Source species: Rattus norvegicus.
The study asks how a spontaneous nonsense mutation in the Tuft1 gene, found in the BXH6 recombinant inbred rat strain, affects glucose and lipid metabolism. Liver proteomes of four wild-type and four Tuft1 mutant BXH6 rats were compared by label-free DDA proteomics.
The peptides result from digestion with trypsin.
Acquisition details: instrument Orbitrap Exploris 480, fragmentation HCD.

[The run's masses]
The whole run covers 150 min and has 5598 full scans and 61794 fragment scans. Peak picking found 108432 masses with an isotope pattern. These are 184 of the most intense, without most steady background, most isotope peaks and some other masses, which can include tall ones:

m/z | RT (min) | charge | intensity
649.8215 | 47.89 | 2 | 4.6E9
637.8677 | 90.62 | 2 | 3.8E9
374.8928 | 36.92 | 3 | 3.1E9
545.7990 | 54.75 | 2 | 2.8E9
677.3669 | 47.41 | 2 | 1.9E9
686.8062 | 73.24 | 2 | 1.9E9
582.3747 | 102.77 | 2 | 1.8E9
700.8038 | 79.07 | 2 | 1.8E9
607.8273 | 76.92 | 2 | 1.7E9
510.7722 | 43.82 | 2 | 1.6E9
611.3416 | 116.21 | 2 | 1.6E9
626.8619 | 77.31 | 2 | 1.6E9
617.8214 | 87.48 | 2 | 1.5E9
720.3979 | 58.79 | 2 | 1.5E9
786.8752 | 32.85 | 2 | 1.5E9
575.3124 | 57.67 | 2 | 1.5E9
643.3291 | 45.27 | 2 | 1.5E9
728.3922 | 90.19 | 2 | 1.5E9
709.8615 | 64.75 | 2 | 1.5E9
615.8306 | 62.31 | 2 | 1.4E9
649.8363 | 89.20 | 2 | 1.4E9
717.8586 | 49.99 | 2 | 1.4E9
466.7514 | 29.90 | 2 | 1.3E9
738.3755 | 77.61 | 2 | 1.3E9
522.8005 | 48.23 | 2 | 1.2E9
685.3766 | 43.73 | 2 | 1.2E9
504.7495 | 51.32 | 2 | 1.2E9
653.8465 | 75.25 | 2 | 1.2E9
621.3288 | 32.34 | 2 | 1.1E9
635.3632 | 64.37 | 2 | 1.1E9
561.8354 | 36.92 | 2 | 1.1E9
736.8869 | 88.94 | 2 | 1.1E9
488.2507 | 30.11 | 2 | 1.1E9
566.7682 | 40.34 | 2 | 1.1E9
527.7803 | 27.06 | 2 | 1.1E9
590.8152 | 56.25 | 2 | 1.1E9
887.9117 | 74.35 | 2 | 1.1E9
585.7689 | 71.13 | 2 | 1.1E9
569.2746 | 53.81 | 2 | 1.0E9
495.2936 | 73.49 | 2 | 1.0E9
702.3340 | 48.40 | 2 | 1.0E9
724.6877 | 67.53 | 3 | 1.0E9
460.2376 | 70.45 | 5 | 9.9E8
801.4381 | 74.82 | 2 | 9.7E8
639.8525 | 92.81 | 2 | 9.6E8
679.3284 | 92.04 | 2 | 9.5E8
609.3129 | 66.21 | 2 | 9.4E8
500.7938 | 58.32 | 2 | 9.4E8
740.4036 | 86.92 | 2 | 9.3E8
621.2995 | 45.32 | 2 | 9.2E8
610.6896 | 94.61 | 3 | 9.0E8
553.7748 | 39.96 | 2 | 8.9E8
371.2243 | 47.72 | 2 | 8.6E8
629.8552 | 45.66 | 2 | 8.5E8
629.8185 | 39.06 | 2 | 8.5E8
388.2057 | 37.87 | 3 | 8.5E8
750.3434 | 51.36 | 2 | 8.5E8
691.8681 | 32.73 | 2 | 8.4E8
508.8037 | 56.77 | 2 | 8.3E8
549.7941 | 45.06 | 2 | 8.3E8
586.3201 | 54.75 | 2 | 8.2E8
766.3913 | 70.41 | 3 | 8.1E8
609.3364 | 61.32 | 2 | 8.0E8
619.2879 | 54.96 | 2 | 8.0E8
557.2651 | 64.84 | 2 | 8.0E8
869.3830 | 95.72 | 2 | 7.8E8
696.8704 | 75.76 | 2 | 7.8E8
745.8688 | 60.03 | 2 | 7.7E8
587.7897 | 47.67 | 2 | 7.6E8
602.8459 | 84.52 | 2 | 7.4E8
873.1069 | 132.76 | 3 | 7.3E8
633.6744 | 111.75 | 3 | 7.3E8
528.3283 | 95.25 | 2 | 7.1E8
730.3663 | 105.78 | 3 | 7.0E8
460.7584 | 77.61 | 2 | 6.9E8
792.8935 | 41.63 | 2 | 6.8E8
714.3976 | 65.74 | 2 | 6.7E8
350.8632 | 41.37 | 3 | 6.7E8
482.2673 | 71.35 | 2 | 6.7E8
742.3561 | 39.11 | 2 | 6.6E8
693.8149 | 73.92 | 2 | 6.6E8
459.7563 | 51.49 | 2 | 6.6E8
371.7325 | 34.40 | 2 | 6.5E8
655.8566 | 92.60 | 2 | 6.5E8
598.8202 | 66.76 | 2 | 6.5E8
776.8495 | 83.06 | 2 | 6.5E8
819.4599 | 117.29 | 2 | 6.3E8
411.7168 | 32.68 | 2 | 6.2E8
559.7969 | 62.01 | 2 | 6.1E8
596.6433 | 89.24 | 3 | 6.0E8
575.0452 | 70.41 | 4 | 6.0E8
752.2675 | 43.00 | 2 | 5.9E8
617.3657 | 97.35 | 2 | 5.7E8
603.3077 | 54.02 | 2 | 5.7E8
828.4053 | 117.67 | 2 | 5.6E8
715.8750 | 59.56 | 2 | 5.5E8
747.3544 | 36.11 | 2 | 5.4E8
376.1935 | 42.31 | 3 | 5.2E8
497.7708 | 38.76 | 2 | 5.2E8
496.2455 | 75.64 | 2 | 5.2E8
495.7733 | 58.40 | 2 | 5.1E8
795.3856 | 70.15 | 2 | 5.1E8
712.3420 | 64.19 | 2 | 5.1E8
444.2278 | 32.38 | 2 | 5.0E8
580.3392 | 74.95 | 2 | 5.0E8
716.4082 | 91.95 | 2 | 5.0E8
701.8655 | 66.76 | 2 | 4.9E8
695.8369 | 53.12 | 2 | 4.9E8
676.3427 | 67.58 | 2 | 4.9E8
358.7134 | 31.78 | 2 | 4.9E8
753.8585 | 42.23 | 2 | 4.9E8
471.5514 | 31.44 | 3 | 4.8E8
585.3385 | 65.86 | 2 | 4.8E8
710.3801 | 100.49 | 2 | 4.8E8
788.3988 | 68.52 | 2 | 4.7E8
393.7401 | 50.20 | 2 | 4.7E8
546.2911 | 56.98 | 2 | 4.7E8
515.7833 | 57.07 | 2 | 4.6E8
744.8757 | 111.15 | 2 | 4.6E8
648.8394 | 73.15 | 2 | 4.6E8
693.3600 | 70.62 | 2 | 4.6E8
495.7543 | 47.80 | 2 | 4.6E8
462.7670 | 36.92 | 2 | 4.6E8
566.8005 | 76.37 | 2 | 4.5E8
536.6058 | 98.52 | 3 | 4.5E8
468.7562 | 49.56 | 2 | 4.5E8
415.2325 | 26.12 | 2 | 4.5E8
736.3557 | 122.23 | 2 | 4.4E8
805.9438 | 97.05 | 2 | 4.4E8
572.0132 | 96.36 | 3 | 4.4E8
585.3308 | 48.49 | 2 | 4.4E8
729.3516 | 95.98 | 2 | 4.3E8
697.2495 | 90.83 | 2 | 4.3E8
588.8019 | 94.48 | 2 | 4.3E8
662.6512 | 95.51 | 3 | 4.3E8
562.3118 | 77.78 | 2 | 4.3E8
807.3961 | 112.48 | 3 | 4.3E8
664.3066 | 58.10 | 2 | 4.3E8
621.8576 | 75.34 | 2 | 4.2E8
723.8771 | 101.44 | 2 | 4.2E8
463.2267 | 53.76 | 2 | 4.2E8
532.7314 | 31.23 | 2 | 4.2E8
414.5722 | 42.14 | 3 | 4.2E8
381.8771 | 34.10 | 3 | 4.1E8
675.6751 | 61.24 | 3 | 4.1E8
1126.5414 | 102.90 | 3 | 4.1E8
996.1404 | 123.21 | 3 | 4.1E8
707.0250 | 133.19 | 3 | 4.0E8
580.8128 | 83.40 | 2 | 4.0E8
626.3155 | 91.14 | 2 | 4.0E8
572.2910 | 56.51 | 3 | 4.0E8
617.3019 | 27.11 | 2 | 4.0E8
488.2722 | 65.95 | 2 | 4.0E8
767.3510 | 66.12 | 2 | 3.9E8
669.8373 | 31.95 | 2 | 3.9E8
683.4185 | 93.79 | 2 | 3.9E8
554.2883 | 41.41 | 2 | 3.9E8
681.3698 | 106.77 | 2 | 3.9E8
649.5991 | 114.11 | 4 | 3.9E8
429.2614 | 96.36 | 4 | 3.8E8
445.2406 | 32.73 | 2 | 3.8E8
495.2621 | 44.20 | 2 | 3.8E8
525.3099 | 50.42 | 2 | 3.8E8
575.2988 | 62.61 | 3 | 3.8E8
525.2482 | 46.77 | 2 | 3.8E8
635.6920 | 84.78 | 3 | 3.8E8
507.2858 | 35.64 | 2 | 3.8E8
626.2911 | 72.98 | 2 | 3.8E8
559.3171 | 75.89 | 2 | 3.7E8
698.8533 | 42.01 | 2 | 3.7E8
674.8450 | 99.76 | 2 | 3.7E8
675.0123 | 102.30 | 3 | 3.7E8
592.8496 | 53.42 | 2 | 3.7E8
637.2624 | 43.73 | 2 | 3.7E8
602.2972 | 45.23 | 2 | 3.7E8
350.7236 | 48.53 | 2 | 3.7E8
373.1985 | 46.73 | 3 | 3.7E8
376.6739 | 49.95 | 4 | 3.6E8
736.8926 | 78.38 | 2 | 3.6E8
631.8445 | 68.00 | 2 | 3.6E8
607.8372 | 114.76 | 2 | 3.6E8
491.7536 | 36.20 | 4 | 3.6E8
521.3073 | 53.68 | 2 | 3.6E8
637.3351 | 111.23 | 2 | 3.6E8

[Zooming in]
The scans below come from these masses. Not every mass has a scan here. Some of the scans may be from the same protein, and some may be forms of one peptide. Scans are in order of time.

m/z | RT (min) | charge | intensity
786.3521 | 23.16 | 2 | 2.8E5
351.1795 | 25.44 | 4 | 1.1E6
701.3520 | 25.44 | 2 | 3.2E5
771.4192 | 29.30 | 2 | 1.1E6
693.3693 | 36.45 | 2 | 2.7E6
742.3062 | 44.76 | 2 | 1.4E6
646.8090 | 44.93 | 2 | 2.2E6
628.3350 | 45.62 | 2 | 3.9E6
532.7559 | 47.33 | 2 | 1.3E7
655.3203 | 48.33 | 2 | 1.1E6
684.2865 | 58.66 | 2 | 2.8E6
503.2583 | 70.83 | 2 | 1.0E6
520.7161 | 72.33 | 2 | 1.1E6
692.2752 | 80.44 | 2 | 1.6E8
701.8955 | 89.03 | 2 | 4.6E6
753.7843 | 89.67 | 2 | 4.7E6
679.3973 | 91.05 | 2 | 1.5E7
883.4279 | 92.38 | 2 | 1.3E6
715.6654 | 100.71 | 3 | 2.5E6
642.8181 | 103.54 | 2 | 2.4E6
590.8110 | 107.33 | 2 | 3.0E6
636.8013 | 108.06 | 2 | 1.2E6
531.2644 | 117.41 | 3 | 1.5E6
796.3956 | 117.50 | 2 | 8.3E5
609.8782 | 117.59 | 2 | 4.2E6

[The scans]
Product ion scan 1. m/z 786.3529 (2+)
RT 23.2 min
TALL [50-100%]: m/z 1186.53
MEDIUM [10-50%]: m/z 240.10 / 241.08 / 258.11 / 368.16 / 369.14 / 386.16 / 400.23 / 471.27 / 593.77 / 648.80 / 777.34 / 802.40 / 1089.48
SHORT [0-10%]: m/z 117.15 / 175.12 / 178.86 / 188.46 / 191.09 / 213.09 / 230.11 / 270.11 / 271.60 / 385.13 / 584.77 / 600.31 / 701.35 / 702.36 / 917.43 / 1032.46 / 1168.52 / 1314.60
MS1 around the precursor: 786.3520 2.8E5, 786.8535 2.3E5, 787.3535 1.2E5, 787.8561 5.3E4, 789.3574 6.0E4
Peak annotations: 175.12 = y1; 400.23 = y3; 471.27 = y4; 600.31 = y5; 701.35 = y6; 802.40 = y7; 917.43 = y8; 1032.46 = y9; 1089.48 = y10; 1186.53 = y11; 593.77 = y11^2; 1314.60 = y12; 258.11 = b2; 386.16 = b3; 1168.52 = y11-H2O; 584.77 = y11-H2O^2; 648.80 = y12-H2O^2; 240.10 = b2-H2O; 241.08 = b2-NH3; 368.16 = b3-H2O; 369.14 = b3-NH3; 230.11 = a2; 777.34 = p-H2O^2; 270.11 = int. PGD; 385.13 = int. PGDD
Peptide call: QEQPGDDTTEAPQR
P(correct): 99%

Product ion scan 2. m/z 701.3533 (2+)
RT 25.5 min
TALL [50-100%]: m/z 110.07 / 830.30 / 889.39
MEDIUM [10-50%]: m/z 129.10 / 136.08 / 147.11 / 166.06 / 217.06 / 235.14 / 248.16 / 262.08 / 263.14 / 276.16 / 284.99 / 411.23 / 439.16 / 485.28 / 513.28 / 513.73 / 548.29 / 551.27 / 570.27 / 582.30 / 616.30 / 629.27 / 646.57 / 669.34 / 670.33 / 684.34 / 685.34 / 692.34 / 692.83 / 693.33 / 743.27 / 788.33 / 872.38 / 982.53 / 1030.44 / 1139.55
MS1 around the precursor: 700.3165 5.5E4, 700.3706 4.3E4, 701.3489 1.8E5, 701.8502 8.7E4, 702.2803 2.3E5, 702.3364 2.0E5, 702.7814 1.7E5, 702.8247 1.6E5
Peak annotations: 147.11 = y1; 248.16 = y2; 411.23 = y3; 548.29 = y4; 685.34 = y5; 982.53 = y8; 262.08 = b2; 129.10 = y1-H2O; 692.34 = p-H2O^2; 692.83 = p-NH3^2; 551.27 = int. IHHY; 110.07 = imm H; 136.08 = imm Y
Peptide call: M[+15.9949]NSAALIHHYTK
P(correct): 99%

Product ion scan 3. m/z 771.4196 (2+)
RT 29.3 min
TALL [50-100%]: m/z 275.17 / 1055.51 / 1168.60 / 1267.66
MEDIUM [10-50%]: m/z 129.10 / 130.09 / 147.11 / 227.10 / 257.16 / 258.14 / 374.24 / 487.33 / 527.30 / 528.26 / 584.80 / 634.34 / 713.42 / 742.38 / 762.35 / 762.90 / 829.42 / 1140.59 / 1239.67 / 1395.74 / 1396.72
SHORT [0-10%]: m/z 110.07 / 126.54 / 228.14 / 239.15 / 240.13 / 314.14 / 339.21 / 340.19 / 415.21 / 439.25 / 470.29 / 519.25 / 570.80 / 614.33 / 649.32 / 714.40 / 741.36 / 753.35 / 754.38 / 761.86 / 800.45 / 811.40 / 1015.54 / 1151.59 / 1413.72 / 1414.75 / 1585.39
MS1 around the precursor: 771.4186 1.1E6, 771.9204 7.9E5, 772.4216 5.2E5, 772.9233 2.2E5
Peak annotations: 147.11 = y1; 275.17 = y2; 374.24 = y3; 487.33 = y4; 713.42 = y6; 800.45 = y7; 1015.54 = y9; 527.30 = b4; 614.33 = b5; 742.38 = b6; 829.42 = b7; 415.21 = b7^2; 1055.51 = b9; 528.26 = b9^2; 1168.60 = b10; 584.80 = b10^2; 1267.66 = b11; 634.34 = b11^2; 1395.74 = b12; 129.10 = y1-H2O; 130.09 = y1-NH3; 257.16 = y2-H2O; 258.14 = y2-NH3; 470.29 = y4-NH3; 811.40 = b7-H2O; 519.25 = b9-H2O^2; 1239.67 = a11; 762.90 = p-NH3^2; 227.10 = int. PE; 228.14 = int. VQ; 314.14 = int. SPE; 340.19 = int. PEL; 439.25 = int. PELV
Peptide call: RLQESQSPELVQK
P(correct): 99%

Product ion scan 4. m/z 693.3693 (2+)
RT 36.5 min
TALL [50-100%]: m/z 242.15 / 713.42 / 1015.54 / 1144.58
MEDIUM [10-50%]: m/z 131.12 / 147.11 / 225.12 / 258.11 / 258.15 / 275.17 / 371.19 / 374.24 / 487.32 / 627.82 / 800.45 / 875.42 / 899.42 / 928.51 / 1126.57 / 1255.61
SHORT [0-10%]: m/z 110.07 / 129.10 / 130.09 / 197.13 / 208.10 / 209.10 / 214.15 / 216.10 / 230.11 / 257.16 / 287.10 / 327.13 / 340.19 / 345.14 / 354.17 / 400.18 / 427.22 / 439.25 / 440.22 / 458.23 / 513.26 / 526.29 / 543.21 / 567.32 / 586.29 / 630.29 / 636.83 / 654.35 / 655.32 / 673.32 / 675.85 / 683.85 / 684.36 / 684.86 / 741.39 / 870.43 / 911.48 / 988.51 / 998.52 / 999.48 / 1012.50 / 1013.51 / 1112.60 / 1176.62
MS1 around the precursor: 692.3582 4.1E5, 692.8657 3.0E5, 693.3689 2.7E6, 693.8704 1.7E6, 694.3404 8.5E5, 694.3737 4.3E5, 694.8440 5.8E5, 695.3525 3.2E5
Relative to scan 3, this peptide measures about 156.10 Da lighter. The peaks in common include scan 3's y1, y2, y3, y4, y6, y7 and y9. Shifted by that mass: that scan's b4 to 371.19 (b3 here), b5 to 458.23 (b4 here), b6 to 586.29 (b5 here), b7 to 673.32 (b6 here), b9 to 899.42 (b8 here).
Peak annotations: 147.11 = y1; 275.17 = y2; 374.24 = y3; 487.32 = y4; 713.42 = y6; 800.45 = y7; 928.51 = y8; 1015.54 = y9; 1144.58 = y10; 636.83 = y11^2; 242.15 = b2; 371.19 = b3; 458.23 = b4; 586.29 = b5; 673.32 = b6; 899.42 = b8; 129.10 = y1-H2O; 130.09 = y1-NH3; 257.16 = y2-H2O; 258.15 = y2-NH3; 911.48 = y8-NH3; 998.52 = y9-NH3; 1126.57 = y10-H2O; 1255.61 = y11-NH3; 627.82 = y11-H2O^2; 225.12 = b2-NH3; 354.17 = b3-NH3; 440.22 = b4-H2O; 214.15 = a2; 684.36 = p-H2O^2; 684.86 = p-NH3^2; 216.10 = int. SQ; 230.11 = int. QE-CO; 258.11 = int. QE; 327.13 = int. QES-H2O; 340.19 = int. PEL; 345.14 = int. QES; 427.22 = int. SPEL; 439.25 = int. PELV; 567.32 = int. PELVQ
Peptide call: LQESQSPELVQK
P(correct): 99%
Likely co-fragmented peptide: LDGNLPTQSGETR (2+), giving 400.18 = b4; 513.26 = b5; 875.42 = y8; 988.51 = y9

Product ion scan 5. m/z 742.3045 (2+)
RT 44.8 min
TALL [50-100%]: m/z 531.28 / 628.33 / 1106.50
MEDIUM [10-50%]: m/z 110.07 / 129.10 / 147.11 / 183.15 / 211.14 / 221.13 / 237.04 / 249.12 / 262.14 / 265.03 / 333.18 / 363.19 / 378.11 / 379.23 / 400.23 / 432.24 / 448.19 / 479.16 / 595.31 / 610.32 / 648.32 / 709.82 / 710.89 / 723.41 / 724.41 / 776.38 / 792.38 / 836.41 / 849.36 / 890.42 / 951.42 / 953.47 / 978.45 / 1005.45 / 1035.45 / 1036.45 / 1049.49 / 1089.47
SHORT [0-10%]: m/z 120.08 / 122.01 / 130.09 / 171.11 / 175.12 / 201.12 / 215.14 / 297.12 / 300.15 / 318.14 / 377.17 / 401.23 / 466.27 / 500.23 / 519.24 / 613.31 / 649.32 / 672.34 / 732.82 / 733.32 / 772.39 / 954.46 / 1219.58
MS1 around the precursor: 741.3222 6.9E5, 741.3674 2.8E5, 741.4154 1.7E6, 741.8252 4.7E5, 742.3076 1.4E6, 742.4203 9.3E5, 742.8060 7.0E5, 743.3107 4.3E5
Peak annotations: 147.11 = y1; 262.14 = y2; 333.18 = y3; 432.24 = y4; 648.32 = y6; 776.38 = y7; 890.42 = y8; 1005.45 = y9; 1106.50 = y10; 1219.58 = y11; 265.03 = b2; 378.11 = b3; 479.16 = b4; 129.10 = y1-H2O; 130.09 = y1-NH3; 1089.47 = y10-NH3; 122.01 = a1; 237.04 = a2; 300.15 = int. EVA
Peptide call: C[+45.9877]DITDNQSEVADK
P(correct): 99%

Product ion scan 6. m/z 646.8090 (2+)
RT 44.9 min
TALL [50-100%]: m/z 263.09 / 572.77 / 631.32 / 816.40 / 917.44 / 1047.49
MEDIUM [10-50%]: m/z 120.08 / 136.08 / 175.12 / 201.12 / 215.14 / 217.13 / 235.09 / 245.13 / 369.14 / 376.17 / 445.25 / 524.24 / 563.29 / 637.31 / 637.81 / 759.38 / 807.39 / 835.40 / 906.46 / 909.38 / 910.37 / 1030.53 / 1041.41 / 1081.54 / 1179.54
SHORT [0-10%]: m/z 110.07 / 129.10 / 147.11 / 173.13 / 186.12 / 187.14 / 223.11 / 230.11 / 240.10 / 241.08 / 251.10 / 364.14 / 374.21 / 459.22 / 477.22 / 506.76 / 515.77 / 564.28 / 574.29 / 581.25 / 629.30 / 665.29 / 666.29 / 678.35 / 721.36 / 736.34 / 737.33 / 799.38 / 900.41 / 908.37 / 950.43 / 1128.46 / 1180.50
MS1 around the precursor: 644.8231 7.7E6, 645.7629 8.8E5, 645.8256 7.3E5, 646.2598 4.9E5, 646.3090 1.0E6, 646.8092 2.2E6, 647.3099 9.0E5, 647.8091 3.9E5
Peak annotations: 175.12 = y1; 374.21 = y3; 445.25 = y4; 574.29 = y5; 631.32 = y6; 759.38 = y7; 816.40 = y8; 917.44 = y9; 459.22 = y9^2; 1030.53 = y10; 515.77 = y10^2; 1179.54 = y11; 263.09 = b2; 376.17 = b3; 477.22 = b4; 900.41 = y9-NH3; 506.76 = y10-H2O^2; 235.09 = a2; 637.81 = p-H2O^2; 187.14 = int. LT-CO; 215.14 = int. LT; 364.14 = int. C[+45.9877]LT
Peptide call: LC[+45.9877]LTGQGEAAQR
P(correct): 99%
Likely co-fragmented peptide: FPPDNSAPYGAR (2+), giving 245.13 = b2; 563.29 = y5; 721.36 = y7; 835.40 = y8; 950.43 = y9; 1047.49 = y10

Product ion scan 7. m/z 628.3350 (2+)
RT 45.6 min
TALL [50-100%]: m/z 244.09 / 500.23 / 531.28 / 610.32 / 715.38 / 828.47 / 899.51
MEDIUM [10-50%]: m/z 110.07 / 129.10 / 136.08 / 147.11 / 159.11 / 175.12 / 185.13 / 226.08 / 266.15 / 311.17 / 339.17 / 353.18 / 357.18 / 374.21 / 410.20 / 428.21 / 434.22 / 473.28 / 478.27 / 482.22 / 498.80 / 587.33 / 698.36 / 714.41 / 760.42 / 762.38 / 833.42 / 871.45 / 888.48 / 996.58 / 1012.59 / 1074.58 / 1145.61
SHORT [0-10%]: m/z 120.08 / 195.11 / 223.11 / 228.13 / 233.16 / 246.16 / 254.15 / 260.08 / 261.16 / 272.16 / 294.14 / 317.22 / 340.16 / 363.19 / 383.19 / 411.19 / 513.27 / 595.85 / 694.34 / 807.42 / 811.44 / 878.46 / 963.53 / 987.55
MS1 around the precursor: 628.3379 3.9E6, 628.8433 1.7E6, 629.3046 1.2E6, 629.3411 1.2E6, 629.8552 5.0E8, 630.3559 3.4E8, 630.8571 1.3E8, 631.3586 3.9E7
Peak annotations: 175.12 = y1; 246.16 = y2; 374.21 = y3; 473.28 = y4; 587.33 = y5; 715.38 = y6; 828.47 = y7; 899.51 = y8; 1012.59 = y9; 244.09 = b2; 357.18 = b3; 428.21 = b4; 698.36 = y6-NH3; 811.44 = y7-NH3; 226.08 = b2-H2O; 339.17 = b3-H2O; 410.20 = b4-H2O; 411.19 = b4-NH3; 185.13 = int. LA; 228.13 = int. NL
Peptide call: ENLALQNVQAR
P(correct): 90%

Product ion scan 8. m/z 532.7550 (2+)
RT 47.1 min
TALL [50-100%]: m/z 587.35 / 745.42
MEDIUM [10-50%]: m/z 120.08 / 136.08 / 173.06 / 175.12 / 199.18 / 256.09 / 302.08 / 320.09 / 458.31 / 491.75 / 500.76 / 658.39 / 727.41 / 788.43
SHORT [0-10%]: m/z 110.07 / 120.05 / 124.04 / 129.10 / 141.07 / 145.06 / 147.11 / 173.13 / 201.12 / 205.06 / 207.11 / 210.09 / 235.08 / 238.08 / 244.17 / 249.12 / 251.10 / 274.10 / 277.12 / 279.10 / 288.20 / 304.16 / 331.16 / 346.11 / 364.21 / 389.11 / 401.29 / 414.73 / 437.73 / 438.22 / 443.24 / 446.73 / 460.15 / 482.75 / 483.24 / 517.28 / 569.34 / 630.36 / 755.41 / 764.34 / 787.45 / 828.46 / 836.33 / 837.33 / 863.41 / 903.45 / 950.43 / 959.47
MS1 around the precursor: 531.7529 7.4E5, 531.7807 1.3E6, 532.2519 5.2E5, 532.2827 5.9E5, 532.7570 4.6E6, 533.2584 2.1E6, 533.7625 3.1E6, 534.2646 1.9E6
Peak annotations: 175.12 = y1; 288.20 = y2; 401.29 = y3; 458.31 = y4; 587.35 = y5; 658.39 = y6; 745.42 = y7; 446.73 = y8^2; 173.06 = b2; 320.09 = b3; 569.34 = y5-H2O; 727.41 = y7-H2O; 364.21 = y7-H2O^2; 828.46 = y8-CH4SO; 414.73 = y8-CH4SO^2; 437.73 = y8-H2O^2; 438.22 = y8-NH3^2; 256.09 = b3-CH4SO; 302.08 = b3-H2O; 389.11 = b4-H2O; 460.15 = b5-H2O; 145.06 = a2; 500.76 = p-CH4SO^2; 205.06 = int. GM[+15.9949]; 235.08 = int. M[+15.9949]S
Peptide call: DGM[+15.9949]SAEGLLR
P(correct): 99%

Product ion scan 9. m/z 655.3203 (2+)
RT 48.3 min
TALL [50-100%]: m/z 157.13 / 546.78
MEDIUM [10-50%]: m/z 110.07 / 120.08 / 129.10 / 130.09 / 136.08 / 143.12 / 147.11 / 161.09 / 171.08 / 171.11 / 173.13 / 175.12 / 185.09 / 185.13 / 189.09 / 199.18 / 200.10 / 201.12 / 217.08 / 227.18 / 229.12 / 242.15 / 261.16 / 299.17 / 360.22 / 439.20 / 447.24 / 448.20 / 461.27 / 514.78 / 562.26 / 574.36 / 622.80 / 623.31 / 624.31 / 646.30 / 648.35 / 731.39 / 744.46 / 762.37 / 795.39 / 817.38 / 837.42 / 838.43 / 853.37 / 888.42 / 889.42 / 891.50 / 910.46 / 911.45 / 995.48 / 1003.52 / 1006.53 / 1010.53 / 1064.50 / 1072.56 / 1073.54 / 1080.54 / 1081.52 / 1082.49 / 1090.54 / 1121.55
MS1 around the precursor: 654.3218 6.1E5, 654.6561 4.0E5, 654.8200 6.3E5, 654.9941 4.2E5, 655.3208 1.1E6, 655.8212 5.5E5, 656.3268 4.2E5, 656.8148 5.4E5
Peak annotations: 147.11 = y1; 261.16 = y2; 360.22 = y3; 461.27 = y4; 574.36 = y5; 744.46 = y7; 891.50 = y8; 1006.53 = y9; 1121.55 = y10; 189.09 = b2; 129.10 = y1-H2O; 130.09 = y1-NH3; 171.08 = b2-H2O; 161.09 = a2
Peptide call: TSDDM[+15.9949]GLLTVNK
P(correct): 99%

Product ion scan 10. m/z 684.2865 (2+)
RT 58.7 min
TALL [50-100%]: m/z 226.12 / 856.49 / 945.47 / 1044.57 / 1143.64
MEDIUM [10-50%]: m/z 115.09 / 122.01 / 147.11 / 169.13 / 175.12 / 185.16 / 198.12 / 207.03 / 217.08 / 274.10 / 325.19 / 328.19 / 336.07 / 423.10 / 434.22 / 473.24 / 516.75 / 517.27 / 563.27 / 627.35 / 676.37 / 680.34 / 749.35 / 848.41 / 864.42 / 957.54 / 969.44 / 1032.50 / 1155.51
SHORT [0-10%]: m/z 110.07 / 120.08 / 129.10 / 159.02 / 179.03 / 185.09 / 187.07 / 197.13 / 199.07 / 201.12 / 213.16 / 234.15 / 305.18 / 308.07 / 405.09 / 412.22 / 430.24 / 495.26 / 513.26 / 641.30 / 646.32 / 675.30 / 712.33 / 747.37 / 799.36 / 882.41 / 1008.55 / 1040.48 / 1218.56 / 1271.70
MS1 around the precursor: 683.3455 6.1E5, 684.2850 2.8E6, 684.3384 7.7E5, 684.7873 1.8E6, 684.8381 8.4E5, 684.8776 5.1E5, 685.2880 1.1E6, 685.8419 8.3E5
Peak annotations: 147.11 = y1; 234.15 = y2; 305.18 = y3; 434.22 = y4; 563.27 = y5; 749.35 = y6; 848.41 = y7; 945.47 = y8; 473.24 = y8^2; 1032.50 = y9; 516.75 = y9^2; 1218.56 = y11; 207.03 = b2; 336.07 = b3; 423.10 = b4; 129.10 = y1-H2O; 405.09 = b4-H2O; 122.01 = a1; 179.03 = a2; 308.07 = a3; 274.10 = int. GES; 641.30 = int. PVWEE; 712.33 = int. PVWEEA
Peptide call: C[+45.9877]GESPVWEEASK
P(correct): 99%

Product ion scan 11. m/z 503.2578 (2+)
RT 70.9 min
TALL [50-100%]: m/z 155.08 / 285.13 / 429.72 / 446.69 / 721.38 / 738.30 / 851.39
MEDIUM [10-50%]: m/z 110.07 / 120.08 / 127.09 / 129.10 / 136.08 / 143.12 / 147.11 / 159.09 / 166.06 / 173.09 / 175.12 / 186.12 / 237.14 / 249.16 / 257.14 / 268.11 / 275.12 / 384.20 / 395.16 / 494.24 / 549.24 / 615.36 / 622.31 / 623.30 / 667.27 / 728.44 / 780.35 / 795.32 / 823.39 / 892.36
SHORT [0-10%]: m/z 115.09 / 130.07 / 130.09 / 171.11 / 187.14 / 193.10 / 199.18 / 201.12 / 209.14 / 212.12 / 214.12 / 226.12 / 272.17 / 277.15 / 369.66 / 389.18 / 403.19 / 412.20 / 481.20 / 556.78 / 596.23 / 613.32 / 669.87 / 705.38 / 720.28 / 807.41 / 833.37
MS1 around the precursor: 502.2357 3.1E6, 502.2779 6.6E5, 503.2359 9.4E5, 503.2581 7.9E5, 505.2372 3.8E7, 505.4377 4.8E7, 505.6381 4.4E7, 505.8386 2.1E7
Peak annotations: 147.11 = y1; 622.31 = y5; 721.38 = y6; 429.72 = y7^2; 285.13 = b2; 384.20 = b3; 129.10 = y1-H2O; 130.09 = y1-NH3; 201.12 = y2-NH3; 257.14 = a2; 110.07 = imm H; 120.08 = imm F
Peptide call: FHVRC[+45.9877]VAK
P(correct): 55%
Competing matches: another sequence or form (prob. 45%)

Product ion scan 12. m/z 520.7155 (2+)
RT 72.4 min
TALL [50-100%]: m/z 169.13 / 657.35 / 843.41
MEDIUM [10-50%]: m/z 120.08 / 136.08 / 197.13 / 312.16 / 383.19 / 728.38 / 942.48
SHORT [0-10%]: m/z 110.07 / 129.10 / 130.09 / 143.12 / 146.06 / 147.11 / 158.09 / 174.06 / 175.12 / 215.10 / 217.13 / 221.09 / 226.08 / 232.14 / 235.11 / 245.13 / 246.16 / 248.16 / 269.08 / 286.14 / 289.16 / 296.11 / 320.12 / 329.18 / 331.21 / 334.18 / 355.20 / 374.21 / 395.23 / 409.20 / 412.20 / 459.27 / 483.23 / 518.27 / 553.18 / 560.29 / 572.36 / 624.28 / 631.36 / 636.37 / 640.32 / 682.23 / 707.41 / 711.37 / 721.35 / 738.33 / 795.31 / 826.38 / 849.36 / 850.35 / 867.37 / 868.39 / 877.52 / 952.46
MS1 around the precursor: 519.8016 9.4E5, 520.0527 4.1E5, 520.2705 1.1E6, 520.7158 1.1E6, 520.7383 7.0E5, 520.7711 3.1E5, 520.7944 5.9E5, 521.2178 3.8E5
Peak annotations: 147.11 = y1; 296.11 = y2; 409.20 = y3; 624.28 = y5; 738.33 = y6; 867.37 = y7; 174.06 = b1; 129.10 = y1-H2O; 130.09 = y1-NH3; 849.36 = y7-H2O; 146.06 = a1
Peptide call: [+42.0106]-MENSQLC[+45.9877]K
P(correct): 90%

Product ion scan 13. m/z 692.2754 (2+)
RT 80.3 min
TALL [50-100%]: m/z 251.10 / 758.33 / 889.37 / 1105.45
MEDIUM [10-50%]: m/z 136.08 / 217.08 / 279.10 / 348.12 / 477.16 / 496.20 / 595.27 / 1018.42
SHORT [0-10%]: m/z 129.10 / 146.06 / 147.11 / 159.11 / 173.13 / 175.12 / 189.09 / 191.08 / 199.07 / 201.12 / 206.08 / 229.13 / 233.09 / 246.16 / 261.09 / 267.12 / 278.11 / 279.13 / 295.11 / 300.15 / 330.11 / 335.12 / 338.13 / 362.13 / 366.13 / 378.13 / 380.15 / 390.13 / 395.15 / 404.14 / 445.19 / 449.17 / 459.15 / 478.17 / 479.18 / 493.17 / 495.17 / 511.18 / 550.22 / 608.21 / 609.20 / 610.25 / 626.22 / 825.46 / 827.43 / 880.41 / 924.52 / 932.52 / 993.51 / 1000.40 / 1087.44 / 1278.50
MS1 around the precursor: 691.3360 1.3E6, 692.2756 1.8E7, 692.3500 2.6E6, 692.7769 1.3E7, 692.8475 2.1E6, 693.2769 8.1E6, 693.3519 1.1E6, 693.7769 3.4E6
Peak annotations: 175.12 = y1; 246.16 = y2; 395.15 = y3; 496.20 = y4; 595.27 = y5; 758.33 = y6; 889.37 = y7; 445.19 = y7^2; 1018.42 = y8; 1105.45 = y9; 279.10 = b2; 366.13 = b3; 495.17 = b4; 626.22 = b5; 229.13 = y2-NH3; 378.13 = y3-NH3; 479.18 = y4-NH3; 1000.40 = y8-H2O; 1087.44 = y9-H2O; 261.09 = b2-H2O; 348.12 = b3-H2O; 477.16 = b4-H2O; 608.21 = b5-H2O; 251.10 = a2; 338.13 = a3; 173.13 = int. VT-CO; 189.09 = int. SE-CO; 199.07 = int. SE-H2O; 201.12 = int. VT; 217.08 = int. SE; 267.12 = int. MY-CO; 295.11 = int. MY; 362.13 = int. YSE-H2O; 380.15 = int. YSE; 511.18 = int. YSEM; 136.08 = imm Y
Peptide call: DYSEMYVTC[+45.9877]AR
P(correct): 99%

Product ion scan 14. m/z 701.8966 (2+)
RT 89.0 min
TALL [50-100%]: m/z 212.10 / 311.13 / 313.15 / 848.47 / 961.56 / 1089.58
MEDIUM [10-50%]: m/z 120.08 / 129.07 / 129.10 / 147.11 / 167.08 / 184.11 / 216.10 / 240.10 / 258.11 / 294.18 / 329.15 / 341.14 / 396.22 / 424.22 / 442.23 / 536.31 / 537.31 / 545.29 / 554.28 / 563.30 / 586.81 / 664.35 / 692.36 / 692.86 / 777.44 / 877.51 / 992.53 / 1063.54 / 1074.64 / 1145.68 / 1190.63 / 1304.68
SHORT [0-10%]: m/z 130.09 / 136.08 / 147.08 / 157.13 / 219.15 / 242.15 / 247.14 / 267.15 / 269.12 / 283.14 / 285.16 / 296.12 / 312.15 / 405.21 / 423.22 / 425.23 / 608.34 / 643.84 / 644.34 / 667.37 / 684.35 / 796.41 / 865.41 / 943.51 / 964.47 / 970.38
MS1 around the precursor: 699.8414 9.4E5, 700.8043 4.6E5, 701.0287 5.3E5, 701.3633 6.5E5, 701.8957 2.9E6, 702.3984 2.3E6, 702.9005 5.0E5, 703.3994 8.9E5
Peak annotations: 147.11 = y1; 563.30 = y5; 664.35 = y6; 777.44 = y7; 848.47 = y8; 961.56 = y9; 1074.64 = y10; 1145.68 = y11; 258.11 = b2; 329.15 = b3; 442.23 = b4; 129.10 = y1-H2O; 130.09 = y1-NH3; 545.29 = y5-H2O; 240.10 = b2-H2O; 311.13 = b3-H2O; 424.22 = b4-H2O; 537.31 = b5-H2O; 608.34 = b6-H2O
Peptide call: EQAILALTSTLDK
P(correct): 99%

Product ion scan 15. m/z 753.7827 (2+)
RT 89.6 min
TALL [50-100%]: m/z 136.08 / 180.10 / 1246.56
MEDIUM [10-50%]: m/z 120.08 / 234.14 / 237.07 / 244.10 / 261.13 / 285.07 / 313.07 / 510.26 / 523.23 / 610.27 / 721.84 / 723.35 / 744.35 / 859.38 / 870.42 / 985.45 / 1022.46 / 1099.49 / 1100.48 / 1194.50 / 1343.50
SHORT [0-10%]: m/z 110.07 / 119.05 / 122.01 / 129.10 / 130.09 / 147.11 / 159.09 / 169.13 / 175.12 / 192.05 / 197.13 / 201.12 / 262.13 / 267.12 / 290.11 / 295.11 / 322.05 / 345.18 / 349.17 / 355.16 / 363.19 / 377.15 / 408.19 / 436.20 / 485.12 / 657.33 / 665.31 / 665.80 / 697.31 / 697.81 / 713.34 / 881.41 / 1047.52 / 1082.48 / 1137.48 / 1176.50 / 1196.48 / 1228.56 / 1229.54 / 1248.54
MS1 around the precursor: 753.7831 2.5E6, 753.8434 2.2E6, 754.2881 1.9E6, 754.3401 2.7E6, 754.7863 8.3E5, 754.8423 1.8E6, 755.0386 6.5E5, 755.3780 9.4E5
Peak annotations: 147.11 = y1; 234.14 = y2; 363.19 = y3; 510.26 = y4; 657.33 = y5; 744.35 = y6; 859.38 = y7; 1022.46 = y8; 1137.48 = y9; 1194.50 = y10; 1343.50 = y11; 313.07 = b2; 485.12 = b4; 129.10 = y1-H2O; 130.09 = y1-NH3; 345.18 = y3-H2O; 1176.50 = y10-H2O; 285.07 = a2; 322.05 = int. C[+45.9877]GD; 120.08 = imm F; 136.08 = imm Y
Peptide call: YC[+45.9877]GDYDSFFESK
P(correct): 99%

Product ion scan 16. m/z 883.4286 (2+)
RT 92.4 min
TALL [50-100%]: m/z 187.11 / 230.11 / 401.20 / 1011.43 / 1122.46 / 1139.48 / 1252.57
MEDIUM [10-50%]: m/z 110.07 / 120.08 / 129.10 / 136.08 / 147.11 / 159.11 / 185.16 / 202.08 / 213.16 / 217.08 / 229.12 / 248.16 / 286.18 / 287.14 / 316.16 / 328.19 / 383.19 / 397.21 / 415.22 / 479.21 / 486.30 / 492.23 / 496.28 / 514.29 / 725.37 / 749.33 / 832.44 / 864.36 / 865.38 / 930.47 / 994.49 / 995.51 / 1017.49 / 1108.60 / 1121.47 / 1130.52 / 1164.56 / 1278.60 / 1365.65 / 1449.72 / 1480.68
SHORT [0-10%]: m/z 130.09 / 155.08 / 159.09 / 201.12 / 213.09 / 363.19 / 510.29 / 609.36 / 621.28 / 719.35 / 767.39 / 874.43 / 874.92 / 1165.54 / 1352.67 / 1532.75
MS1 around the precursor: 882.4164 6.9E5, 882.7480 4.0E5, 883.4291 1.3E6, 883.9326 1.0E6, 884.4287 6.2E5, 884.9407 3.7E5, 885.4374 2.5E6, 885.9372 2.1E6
Peak annotations: 147.11 = y1; 248.16 = y2; 363.19 = y3; 492.23 = y4; 621.28 = y5; 749.33 = y6; 864.36 = y7; 1011.43 = y8; 1139.48 = y9; 1252.57 = y10; 1365.65 = y11; 1480.68 = y12; 187.11 = b2; 286.18 = b3; 401.20 = b4; 514.29 = b5; 129.10 = y1-H2O; 130.09 = y1-NH3; 1121.47 = y9-H2O; 1122.46 = y9-NH3; 383.19 = b4-H2O; 496.28 = b5-H2O; 609.36 = b6-H2O; 159.11 = a2; 874.43 = p-H2O^2; 874.92 = p-NH3^2; 201.12 = int. DL-CO; 217.08 = int. DT; 229.12 = int. DL; 328.19 = int. VDL; 120.08 = imm F
Peptide call: SVVDLIQFDQEEDTK
P(correct): 99%
Likely co-fragmented peptide: LVFQNFSYGASEIYK (2+), giving 213.16 = b2; 767.39 = y7; 1017.49 = y9; 1164.56 = y10; 1278.60 = y11

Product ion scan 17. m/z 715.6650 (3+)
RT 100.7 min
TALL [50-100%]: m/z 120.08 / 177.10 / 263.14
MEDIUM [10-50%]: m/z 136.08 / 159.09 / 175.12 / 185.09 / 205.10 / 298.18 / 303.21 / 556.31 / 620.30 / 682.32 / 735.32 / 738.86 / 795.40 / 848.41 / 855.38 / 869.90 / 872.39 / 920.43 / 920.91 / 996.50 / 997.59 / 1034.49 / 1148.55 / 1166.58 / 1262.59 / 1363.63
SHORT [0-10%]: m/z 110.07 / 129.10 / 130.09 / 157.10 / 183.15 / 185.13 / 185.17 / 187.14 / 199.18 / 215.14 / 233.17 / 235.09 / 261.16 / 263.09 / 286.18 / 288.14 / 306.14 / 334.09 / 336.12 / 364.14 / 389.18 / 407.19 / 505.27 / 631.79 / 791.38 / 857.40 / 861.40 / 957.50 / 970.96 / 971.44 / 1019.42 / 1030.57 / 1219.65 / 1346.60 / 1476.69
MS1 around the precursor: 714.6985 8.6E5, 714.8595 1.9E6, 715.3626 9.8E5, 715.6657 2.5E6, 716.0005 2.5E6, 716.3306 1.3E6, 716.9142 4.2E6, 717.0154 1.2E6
Peak annotations: 175.12 = y1; 303.21 = y2; 505.27 = y4; 620.30 = y5; 735.32 = y6; 848.41 = y7; 1034.49 = y8; 631.79 = y10^2; 1363.63 = y11; 682.32 = y11^2; 738.86 = y12^2; 795.40 = y13^2; 869.90 = y14^2; 920.43 = y15^2; 205.10 = b2; 306.14 = b3; 407.19 = b4; 1346.60 = y11-NH3; 288.14 = b3-H2O; 389.18 = b4-H2O; 177.10 = a2; 187.14 = int. IT-CO; 215.14 = int. IT; 235.09 = int. C[+45.9877]I-CO; 263.09 = int. C[+45.9877]I; 364.14 = int. TC[+45.9877]I; 120.08 = imm F; 159.09 = imm W
Peptide call: GFTTC[+45.9877]IITNNWLDDSDKR
P(correct): 99%

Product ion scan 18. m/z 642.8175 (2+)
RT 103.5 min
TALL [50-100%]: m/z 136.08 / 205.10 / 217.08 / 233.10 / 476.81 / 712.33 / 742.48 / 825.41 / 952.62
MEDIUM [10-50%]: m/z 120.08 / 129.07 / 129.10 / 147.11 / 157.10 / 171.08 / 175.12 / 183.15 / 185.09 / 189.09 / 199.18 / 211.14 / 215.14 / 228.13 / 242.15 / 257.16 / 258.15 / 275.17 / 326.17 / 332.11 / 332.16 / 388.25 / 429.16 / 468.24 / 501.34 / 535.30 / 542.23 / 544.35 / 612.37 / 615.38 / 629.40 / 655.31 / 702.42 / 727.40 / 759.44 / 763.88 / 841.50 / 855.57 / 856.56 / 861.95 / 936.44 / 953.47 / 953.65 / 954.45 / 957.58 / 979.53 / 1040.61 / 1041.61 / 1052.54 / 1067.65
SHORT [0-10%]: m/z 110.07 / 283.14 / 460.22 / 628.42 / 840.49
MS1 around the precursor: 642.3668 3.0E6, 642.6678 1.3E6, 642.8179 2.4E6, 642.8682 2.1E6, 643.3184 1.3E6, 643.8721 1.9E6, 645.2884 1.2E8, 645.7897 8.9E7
Peak annotations: 175.12 = y1; 542.23 = y4; 655.31 = y5; 712.33 = y6; 825.41 = y7; 953.47 = y8; 1052.54 = y9; 233.10 = b2; 332.16 = b3; 460.22 = b4; 936.44 = y8-NH3; 205.10 = a2; 120.08 = imm F
Peptide call: TMVQLGIC[+45.9877]AFR
P(correct): 99%
Likely co-fragmented peptide: TDDPLLQLLQK (2+), giving 147.11 = y1; 217.08 = b2; 275.17 = y2; 332.11 = b3; 388.25 = y3; 429.16 = b4; 501.34 = y4; 629.40 = y5; 742.48 = y6; 855.57 = y7; 952.62 = y8; 1067.65 = y9

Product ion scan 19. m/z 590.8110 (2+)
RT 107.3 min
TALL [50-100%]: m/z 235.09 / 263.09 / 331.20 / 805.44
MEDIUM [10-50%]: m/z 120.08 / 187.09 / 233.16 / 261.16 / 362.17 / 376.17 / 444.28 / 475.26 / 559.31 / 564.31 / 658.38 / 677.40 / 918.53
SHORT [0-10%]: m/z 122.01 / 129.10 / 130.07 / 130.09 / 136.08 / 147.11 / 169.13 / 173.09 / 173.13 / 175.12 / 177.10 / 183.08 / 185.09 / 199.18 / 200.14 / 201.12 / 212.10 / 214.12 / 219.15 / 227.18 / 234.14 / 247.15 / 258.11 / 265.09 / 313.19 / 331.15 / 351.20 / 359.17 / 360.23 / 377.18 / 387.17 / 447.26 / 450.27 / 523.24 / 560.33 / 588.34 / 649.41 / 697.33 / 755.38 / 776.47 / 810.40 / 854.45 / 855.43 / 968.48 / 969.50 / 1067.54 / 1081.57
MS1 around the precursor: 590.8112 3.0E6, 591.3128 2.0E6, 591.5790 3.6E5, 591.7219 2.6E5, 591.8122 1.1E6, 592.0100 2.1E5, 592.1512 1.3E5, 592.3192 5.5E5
Peak annotations: 147.11 = y1; 234.14 = y2; 331.20 = y3; 444.28 = y4; 559.31 = y5; 658.38 = y6; 805.44 = y7; 918.53 = y8; 263.09 = b2; 376.17 = b3; 523.24 = b4; 129.10 = y1-H2O; 130.09 = y1-NH3; 313.19 = y3-H2O; 122.01 = a1; 235.09 = a2; 185.09 = int. PS; 199.18 = int. LL-CO; 219.15 = int. FV-CO; 227.18 = int. LL; 233.16 = int. LF-CO; 247.15 = int. FV; 261.16 = int. LF; 360.23 = int. LFV; 362.17 = int. FVD; 475.26 = int. LFVD; 120.08 = imm F
Peptide call: C[+45.9877]LLFVDIPSK
P(correct): 99%

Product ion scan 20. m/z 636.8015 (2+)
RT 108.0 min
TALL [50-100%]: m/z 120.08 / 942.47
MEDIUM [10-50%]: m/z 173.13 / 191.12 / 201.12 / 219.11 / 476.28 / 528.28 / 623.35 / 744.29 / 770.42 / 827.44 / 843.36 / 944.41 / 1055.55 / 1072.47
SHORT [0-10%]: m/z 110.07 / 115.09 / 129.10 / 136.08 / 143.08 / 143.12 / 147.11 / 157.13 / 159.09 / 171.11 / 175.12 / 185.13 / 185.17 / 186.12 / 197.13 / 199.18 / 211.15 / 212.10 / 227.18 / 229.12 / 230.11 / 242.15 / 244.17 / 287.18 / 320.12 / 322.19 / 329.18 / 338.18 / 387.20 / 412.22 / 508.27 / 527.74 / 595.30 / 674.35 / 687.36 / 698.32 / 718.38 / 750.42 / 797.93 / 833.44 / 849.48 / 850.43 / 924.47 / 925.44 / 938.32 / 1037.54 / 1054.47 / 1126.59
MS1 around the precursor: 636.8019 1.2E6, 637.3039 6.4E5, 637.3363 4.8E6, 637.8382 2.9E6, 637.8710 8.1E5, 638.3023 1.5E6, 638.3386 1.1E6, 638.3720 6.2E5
Peak annotations: 175.12 = y1; 322.19 = y2; 508.27 = y3; 595.30 = y4; 744.29 = y5; 843.36 = y6; 944.41 = y7; 1072.47 = y8; 201.12 = b2; 329.18 = b3; 527.74 = y8-H2O^2; 412.22 = b4-H2O; 173.13 = a2; 120.08 = imm F; 159.09 = imm W
Peptide call: SLQTVC[+45.9877]SWFR
P(correct): 99%

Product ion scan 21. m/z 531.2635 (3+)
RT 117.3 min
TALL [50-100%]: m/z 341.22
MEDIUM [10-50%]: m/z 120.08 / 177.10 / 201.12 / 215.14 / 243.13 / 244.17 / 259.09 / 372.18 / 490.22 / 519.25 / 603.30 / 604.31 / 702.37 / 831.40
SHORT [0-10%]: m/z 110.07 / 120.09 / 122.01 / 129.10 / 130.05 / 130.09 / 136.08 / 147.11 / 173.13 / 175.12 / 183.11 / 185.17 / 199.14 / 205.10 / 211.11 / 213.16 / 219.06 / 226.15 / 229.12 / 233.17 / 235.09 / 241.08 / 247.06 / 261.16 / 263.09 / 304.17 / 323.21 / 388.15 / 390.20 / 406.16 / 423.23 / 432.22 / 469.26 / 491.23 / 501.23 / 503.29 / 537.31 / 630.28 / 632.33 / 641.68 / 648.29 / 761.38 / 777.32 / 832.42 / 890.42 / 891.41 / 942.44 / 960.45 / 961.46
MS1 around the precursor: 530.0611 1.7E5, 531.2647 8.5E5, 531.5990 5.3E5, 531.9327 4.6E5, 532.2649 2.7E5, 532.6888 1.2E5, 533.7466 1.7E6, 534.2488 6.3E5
Peak annotations: 147.11 = y1; 244.17 = y2; 341.22 = y3; 490.22 = y4; 603.30 = y5; 702.37 = y6; 831.40 = y7; 960.45 = y8; 243.13 = b2; 372.18 = b3; 519.25 = b4; 632.33 = b5; 761.38 = b6; 890.42 = b7; 129.10 = y1-H2O; 130.09 = y1-NH3; 226.15 = y2-H2O; 323.21 = y3-H2O; 942.44 = y8-H2O; 501.23 = b4-H2O; 215.14 = a2; 185.17 = int. VL-CO; 201.12 = int. EV-CO; 211.11 = int. EV-H2O; 213.16 = int. VL; 219.06 = int. C[+45.9877]P-CO; 229.12 = int. EV; 233.17 = int. FL-CO; 235.09 = int. LC[+45.9877]-CO; 241.08 = int. EE-H2O; 247.06 = int. C[+45.9877]P; 259.09 = int. EE; 261.16 = int. FL; 263.09 = int. LC[+45.9877]; 390.20 = int. EFL; 406.16 = int. EEF; 120.08 = imm F; 961.46 = y8 13C
Peptide call: IEEFLEEVLC[+45.9877]PPK
P(correct): 99%

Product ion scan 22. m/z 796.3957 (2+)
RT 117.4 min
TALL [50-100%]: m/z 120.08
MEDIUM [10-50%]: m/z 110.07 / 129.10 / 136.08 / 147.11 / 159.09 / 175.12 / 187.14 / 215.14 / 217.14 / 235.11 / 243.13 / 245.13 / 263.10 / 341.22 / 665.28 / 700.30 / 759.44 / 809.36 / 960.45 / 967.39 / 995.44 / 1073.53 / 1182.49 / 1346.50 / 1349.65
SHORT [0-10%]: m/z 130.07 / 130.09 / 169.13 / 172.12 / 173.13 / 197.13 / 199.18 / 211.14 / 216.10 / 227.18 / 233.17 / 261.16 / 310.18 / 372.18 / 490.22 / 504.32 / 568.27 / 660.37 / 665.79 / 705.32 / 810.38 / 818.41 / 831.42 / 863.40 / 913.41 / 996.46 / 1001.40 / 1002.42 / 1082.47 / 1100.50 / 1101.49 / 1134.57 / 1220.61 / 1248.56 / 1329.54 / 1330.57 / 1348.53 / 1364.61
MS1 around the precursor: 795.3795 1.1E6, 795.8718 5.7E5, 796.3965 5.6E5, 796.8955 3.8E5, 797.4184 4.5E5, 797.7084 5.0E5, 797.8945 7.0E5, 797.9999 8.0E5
The same neutral mass as scan 21, at another charge and at about the same time. The peaks in common include scan 21's b2, b3, y1, y3, y4, y7 and y8.
Peak annotations: 147.11 = y1; 341.22 = y3; 490.22 = y4; 831.42 = y7; 960.45 = y8; 1073.53 = y9; 1220.61 = y10; 1349.65 = y11; 243.13 = b2; 372.18 = b3; 129.10 = y1-H2O; 130.09 = y1-NH3; 215.14 = a2; 120.08 = imm F
Peptide call: IEEFLEEVLC[+45.9877]PPK
P(correct): 99%

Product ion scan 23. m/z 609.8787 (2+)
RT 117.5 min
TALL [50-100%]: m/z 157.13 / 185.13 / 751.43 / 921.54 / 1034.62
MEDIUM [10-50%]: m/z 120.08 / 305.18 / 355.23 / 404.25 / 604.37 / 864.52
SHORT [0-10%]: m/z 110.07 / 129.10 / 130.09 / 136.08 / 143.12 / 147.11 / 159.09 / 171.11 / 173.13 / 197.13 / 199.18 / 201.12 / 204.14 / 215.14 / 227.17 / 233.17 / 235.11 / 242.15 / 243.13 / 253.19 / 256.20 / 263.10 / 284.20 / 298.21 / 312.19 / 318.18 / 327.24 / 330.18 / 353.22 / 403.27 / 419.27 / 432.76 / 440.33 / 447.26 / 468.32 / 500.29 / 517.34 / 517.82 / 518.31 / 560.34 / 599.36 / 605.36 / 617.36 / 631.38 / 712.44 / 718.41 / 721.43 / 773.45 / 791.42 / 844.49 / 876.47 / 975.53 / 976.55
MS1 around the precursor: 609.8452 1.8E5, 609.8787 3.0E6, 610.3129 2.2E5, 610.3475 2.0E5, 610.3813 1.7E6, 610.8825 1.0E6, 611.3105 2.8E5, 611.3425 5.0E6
Peak annotations: 147.11 = y1; 204.14 = y2; 305.18 = y3; 404.25 = y4; 517.34 = y5; 604.37 = y6; 751.43 = y7; 864.52 = y8; 432.76 = y8^2; 921.54 = y9; 1034.62 = y10; 517.82 = y10^2; 185.13 = b2; 298.21 = b3; 355.23 = b4; 468.32 = b5; 129.10 = y1-H2O; 130.09 = y1-NH3; 157.13 = a2; 327.24 = a4; 440.33 = a5; 143.12 = int. LG-CO; 171.11 = int. LG; 173.13 = int. SL-CO; 199.18 = int. IL-CO; 201.12 = int. SL; 227.17 = int. IL; 235.11 = int. FS; 284.20 = int. ILG; 318.18 = int. GIF; 447.26 = int. FSLV; 120.08 = imm F
Peptide call: AILGIFSLVTGK
P(correct): 99%

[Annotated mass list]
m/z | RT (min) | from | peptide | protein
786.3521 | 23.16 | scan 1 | QEQPGDDTTEAPQR | Os9
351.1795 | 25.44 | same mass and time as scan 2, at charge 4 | M[+15.9949]NSAALIHHYTK | Hoga1
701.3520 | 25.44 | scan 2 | M[+15.9949]NSAALIHHYTK | Hoga1
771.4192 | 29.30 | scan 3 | RLQESQSPELVQK | Os9
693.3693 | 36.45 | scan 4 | LQESQSPELVQK | Os9
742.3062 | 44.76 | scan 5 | C[+45.9877]DITDNQSEVADK | Nup93
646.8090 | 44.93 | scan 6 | LC[+45.9877]LTGQGEAAQR | Hoga1
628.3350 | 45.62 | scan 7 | ENLALQNVQAR | Nadsyn1
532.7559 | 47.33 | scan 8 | DGM[+15.9949]SAEGLLR | Rgn
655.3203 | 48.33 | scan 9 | TSDDM[+15.9949]GLLTVNK | Ephx2
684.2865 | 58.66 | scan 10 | C[+45.9877]GESPVWEEASK | Rgn
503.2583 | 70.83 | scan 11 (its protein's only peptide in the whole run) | FHVRC[+45.9877]VAK (uncertain) | Fras1, if the peptide is right (rests on one peptide)
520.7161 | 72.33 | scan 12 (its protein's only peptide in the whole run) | [+42.0106]-MENSQLC[+45.9877]K | Hnrnpa0 (rests on one peptide)
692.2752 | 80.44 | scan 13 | DYSEMYVTC[+45.9877]AR | Rgn
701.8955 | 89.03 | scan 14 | EQAILALTSTLDK | Os9
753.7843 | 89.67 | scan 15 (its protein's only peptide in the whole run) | YC[+45.9877]GDYDSFFESK | Sh3bgrl2 (rests on one peptide)
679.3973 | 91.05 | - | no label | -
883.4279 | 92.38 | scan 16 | SVVDLIQFDQEEDTK | Ufsp2
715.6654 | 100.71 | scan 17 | GFTTC[+45.9877]IITNNWLDDSDKR | a variant or close relative of Ephx2
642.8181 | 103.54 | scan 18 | TMVQLGIC[+45.9877]AFR | Eif3c
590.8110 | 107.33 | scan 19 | C[+45.9877]LLFVDIPSK | Rgn
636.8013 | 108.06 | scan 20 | SLQTVC[+45.9877]SWFR | Ufsp2
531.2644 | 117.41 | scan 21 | IEEFLEEVLC[+45.9877]PPK | Clic4
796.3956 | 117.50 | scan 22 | IEEFLEEVLC[+45.9877]PPK | Clic4
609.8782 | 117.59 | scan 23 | AILGIFSLVTGK | Nadsyn1

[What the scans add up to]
- Scans 1, 3, 4 and 14: 4 peptides of Protein OS-9 (Os9, Q5RKH6). These scans cover residues 384-397, 486-498 and 502-514 of its 666 residues.
- Scans 2 and 6: 2 peptides of 4-hydroxy-2-oxoglutarate aldolase, mitochondrial (Hoga1, A6JHA2). These scans cover residues 139-150 and 250-261 of its 321 residues.
- Scans 7 and 23: 2 peptides of Glutamine-dependent NAD(+) synthetase (Nadsyn1, Q812E8). These scans cover residues 453-464 and 477-487 of its 725 residues.
- Scans 8, 10, 13 and 19: 4 peptides of Regucalcin (Rgn, Q03336). These scans cover residues 16-37 and 254-274 of its 299 residues.
- Scans 9 and 17: 2 peptides of Bifunctional epoxide hydrolase 2 (Ephx2, P80299) or of its close relatives.
- Scans 16 and 20: 2 peptides of Ufm1-specific protease 2 (Ufsp2, Q5XIB4). These scans cover residues 75-89 and 298-307 of its 461 residues.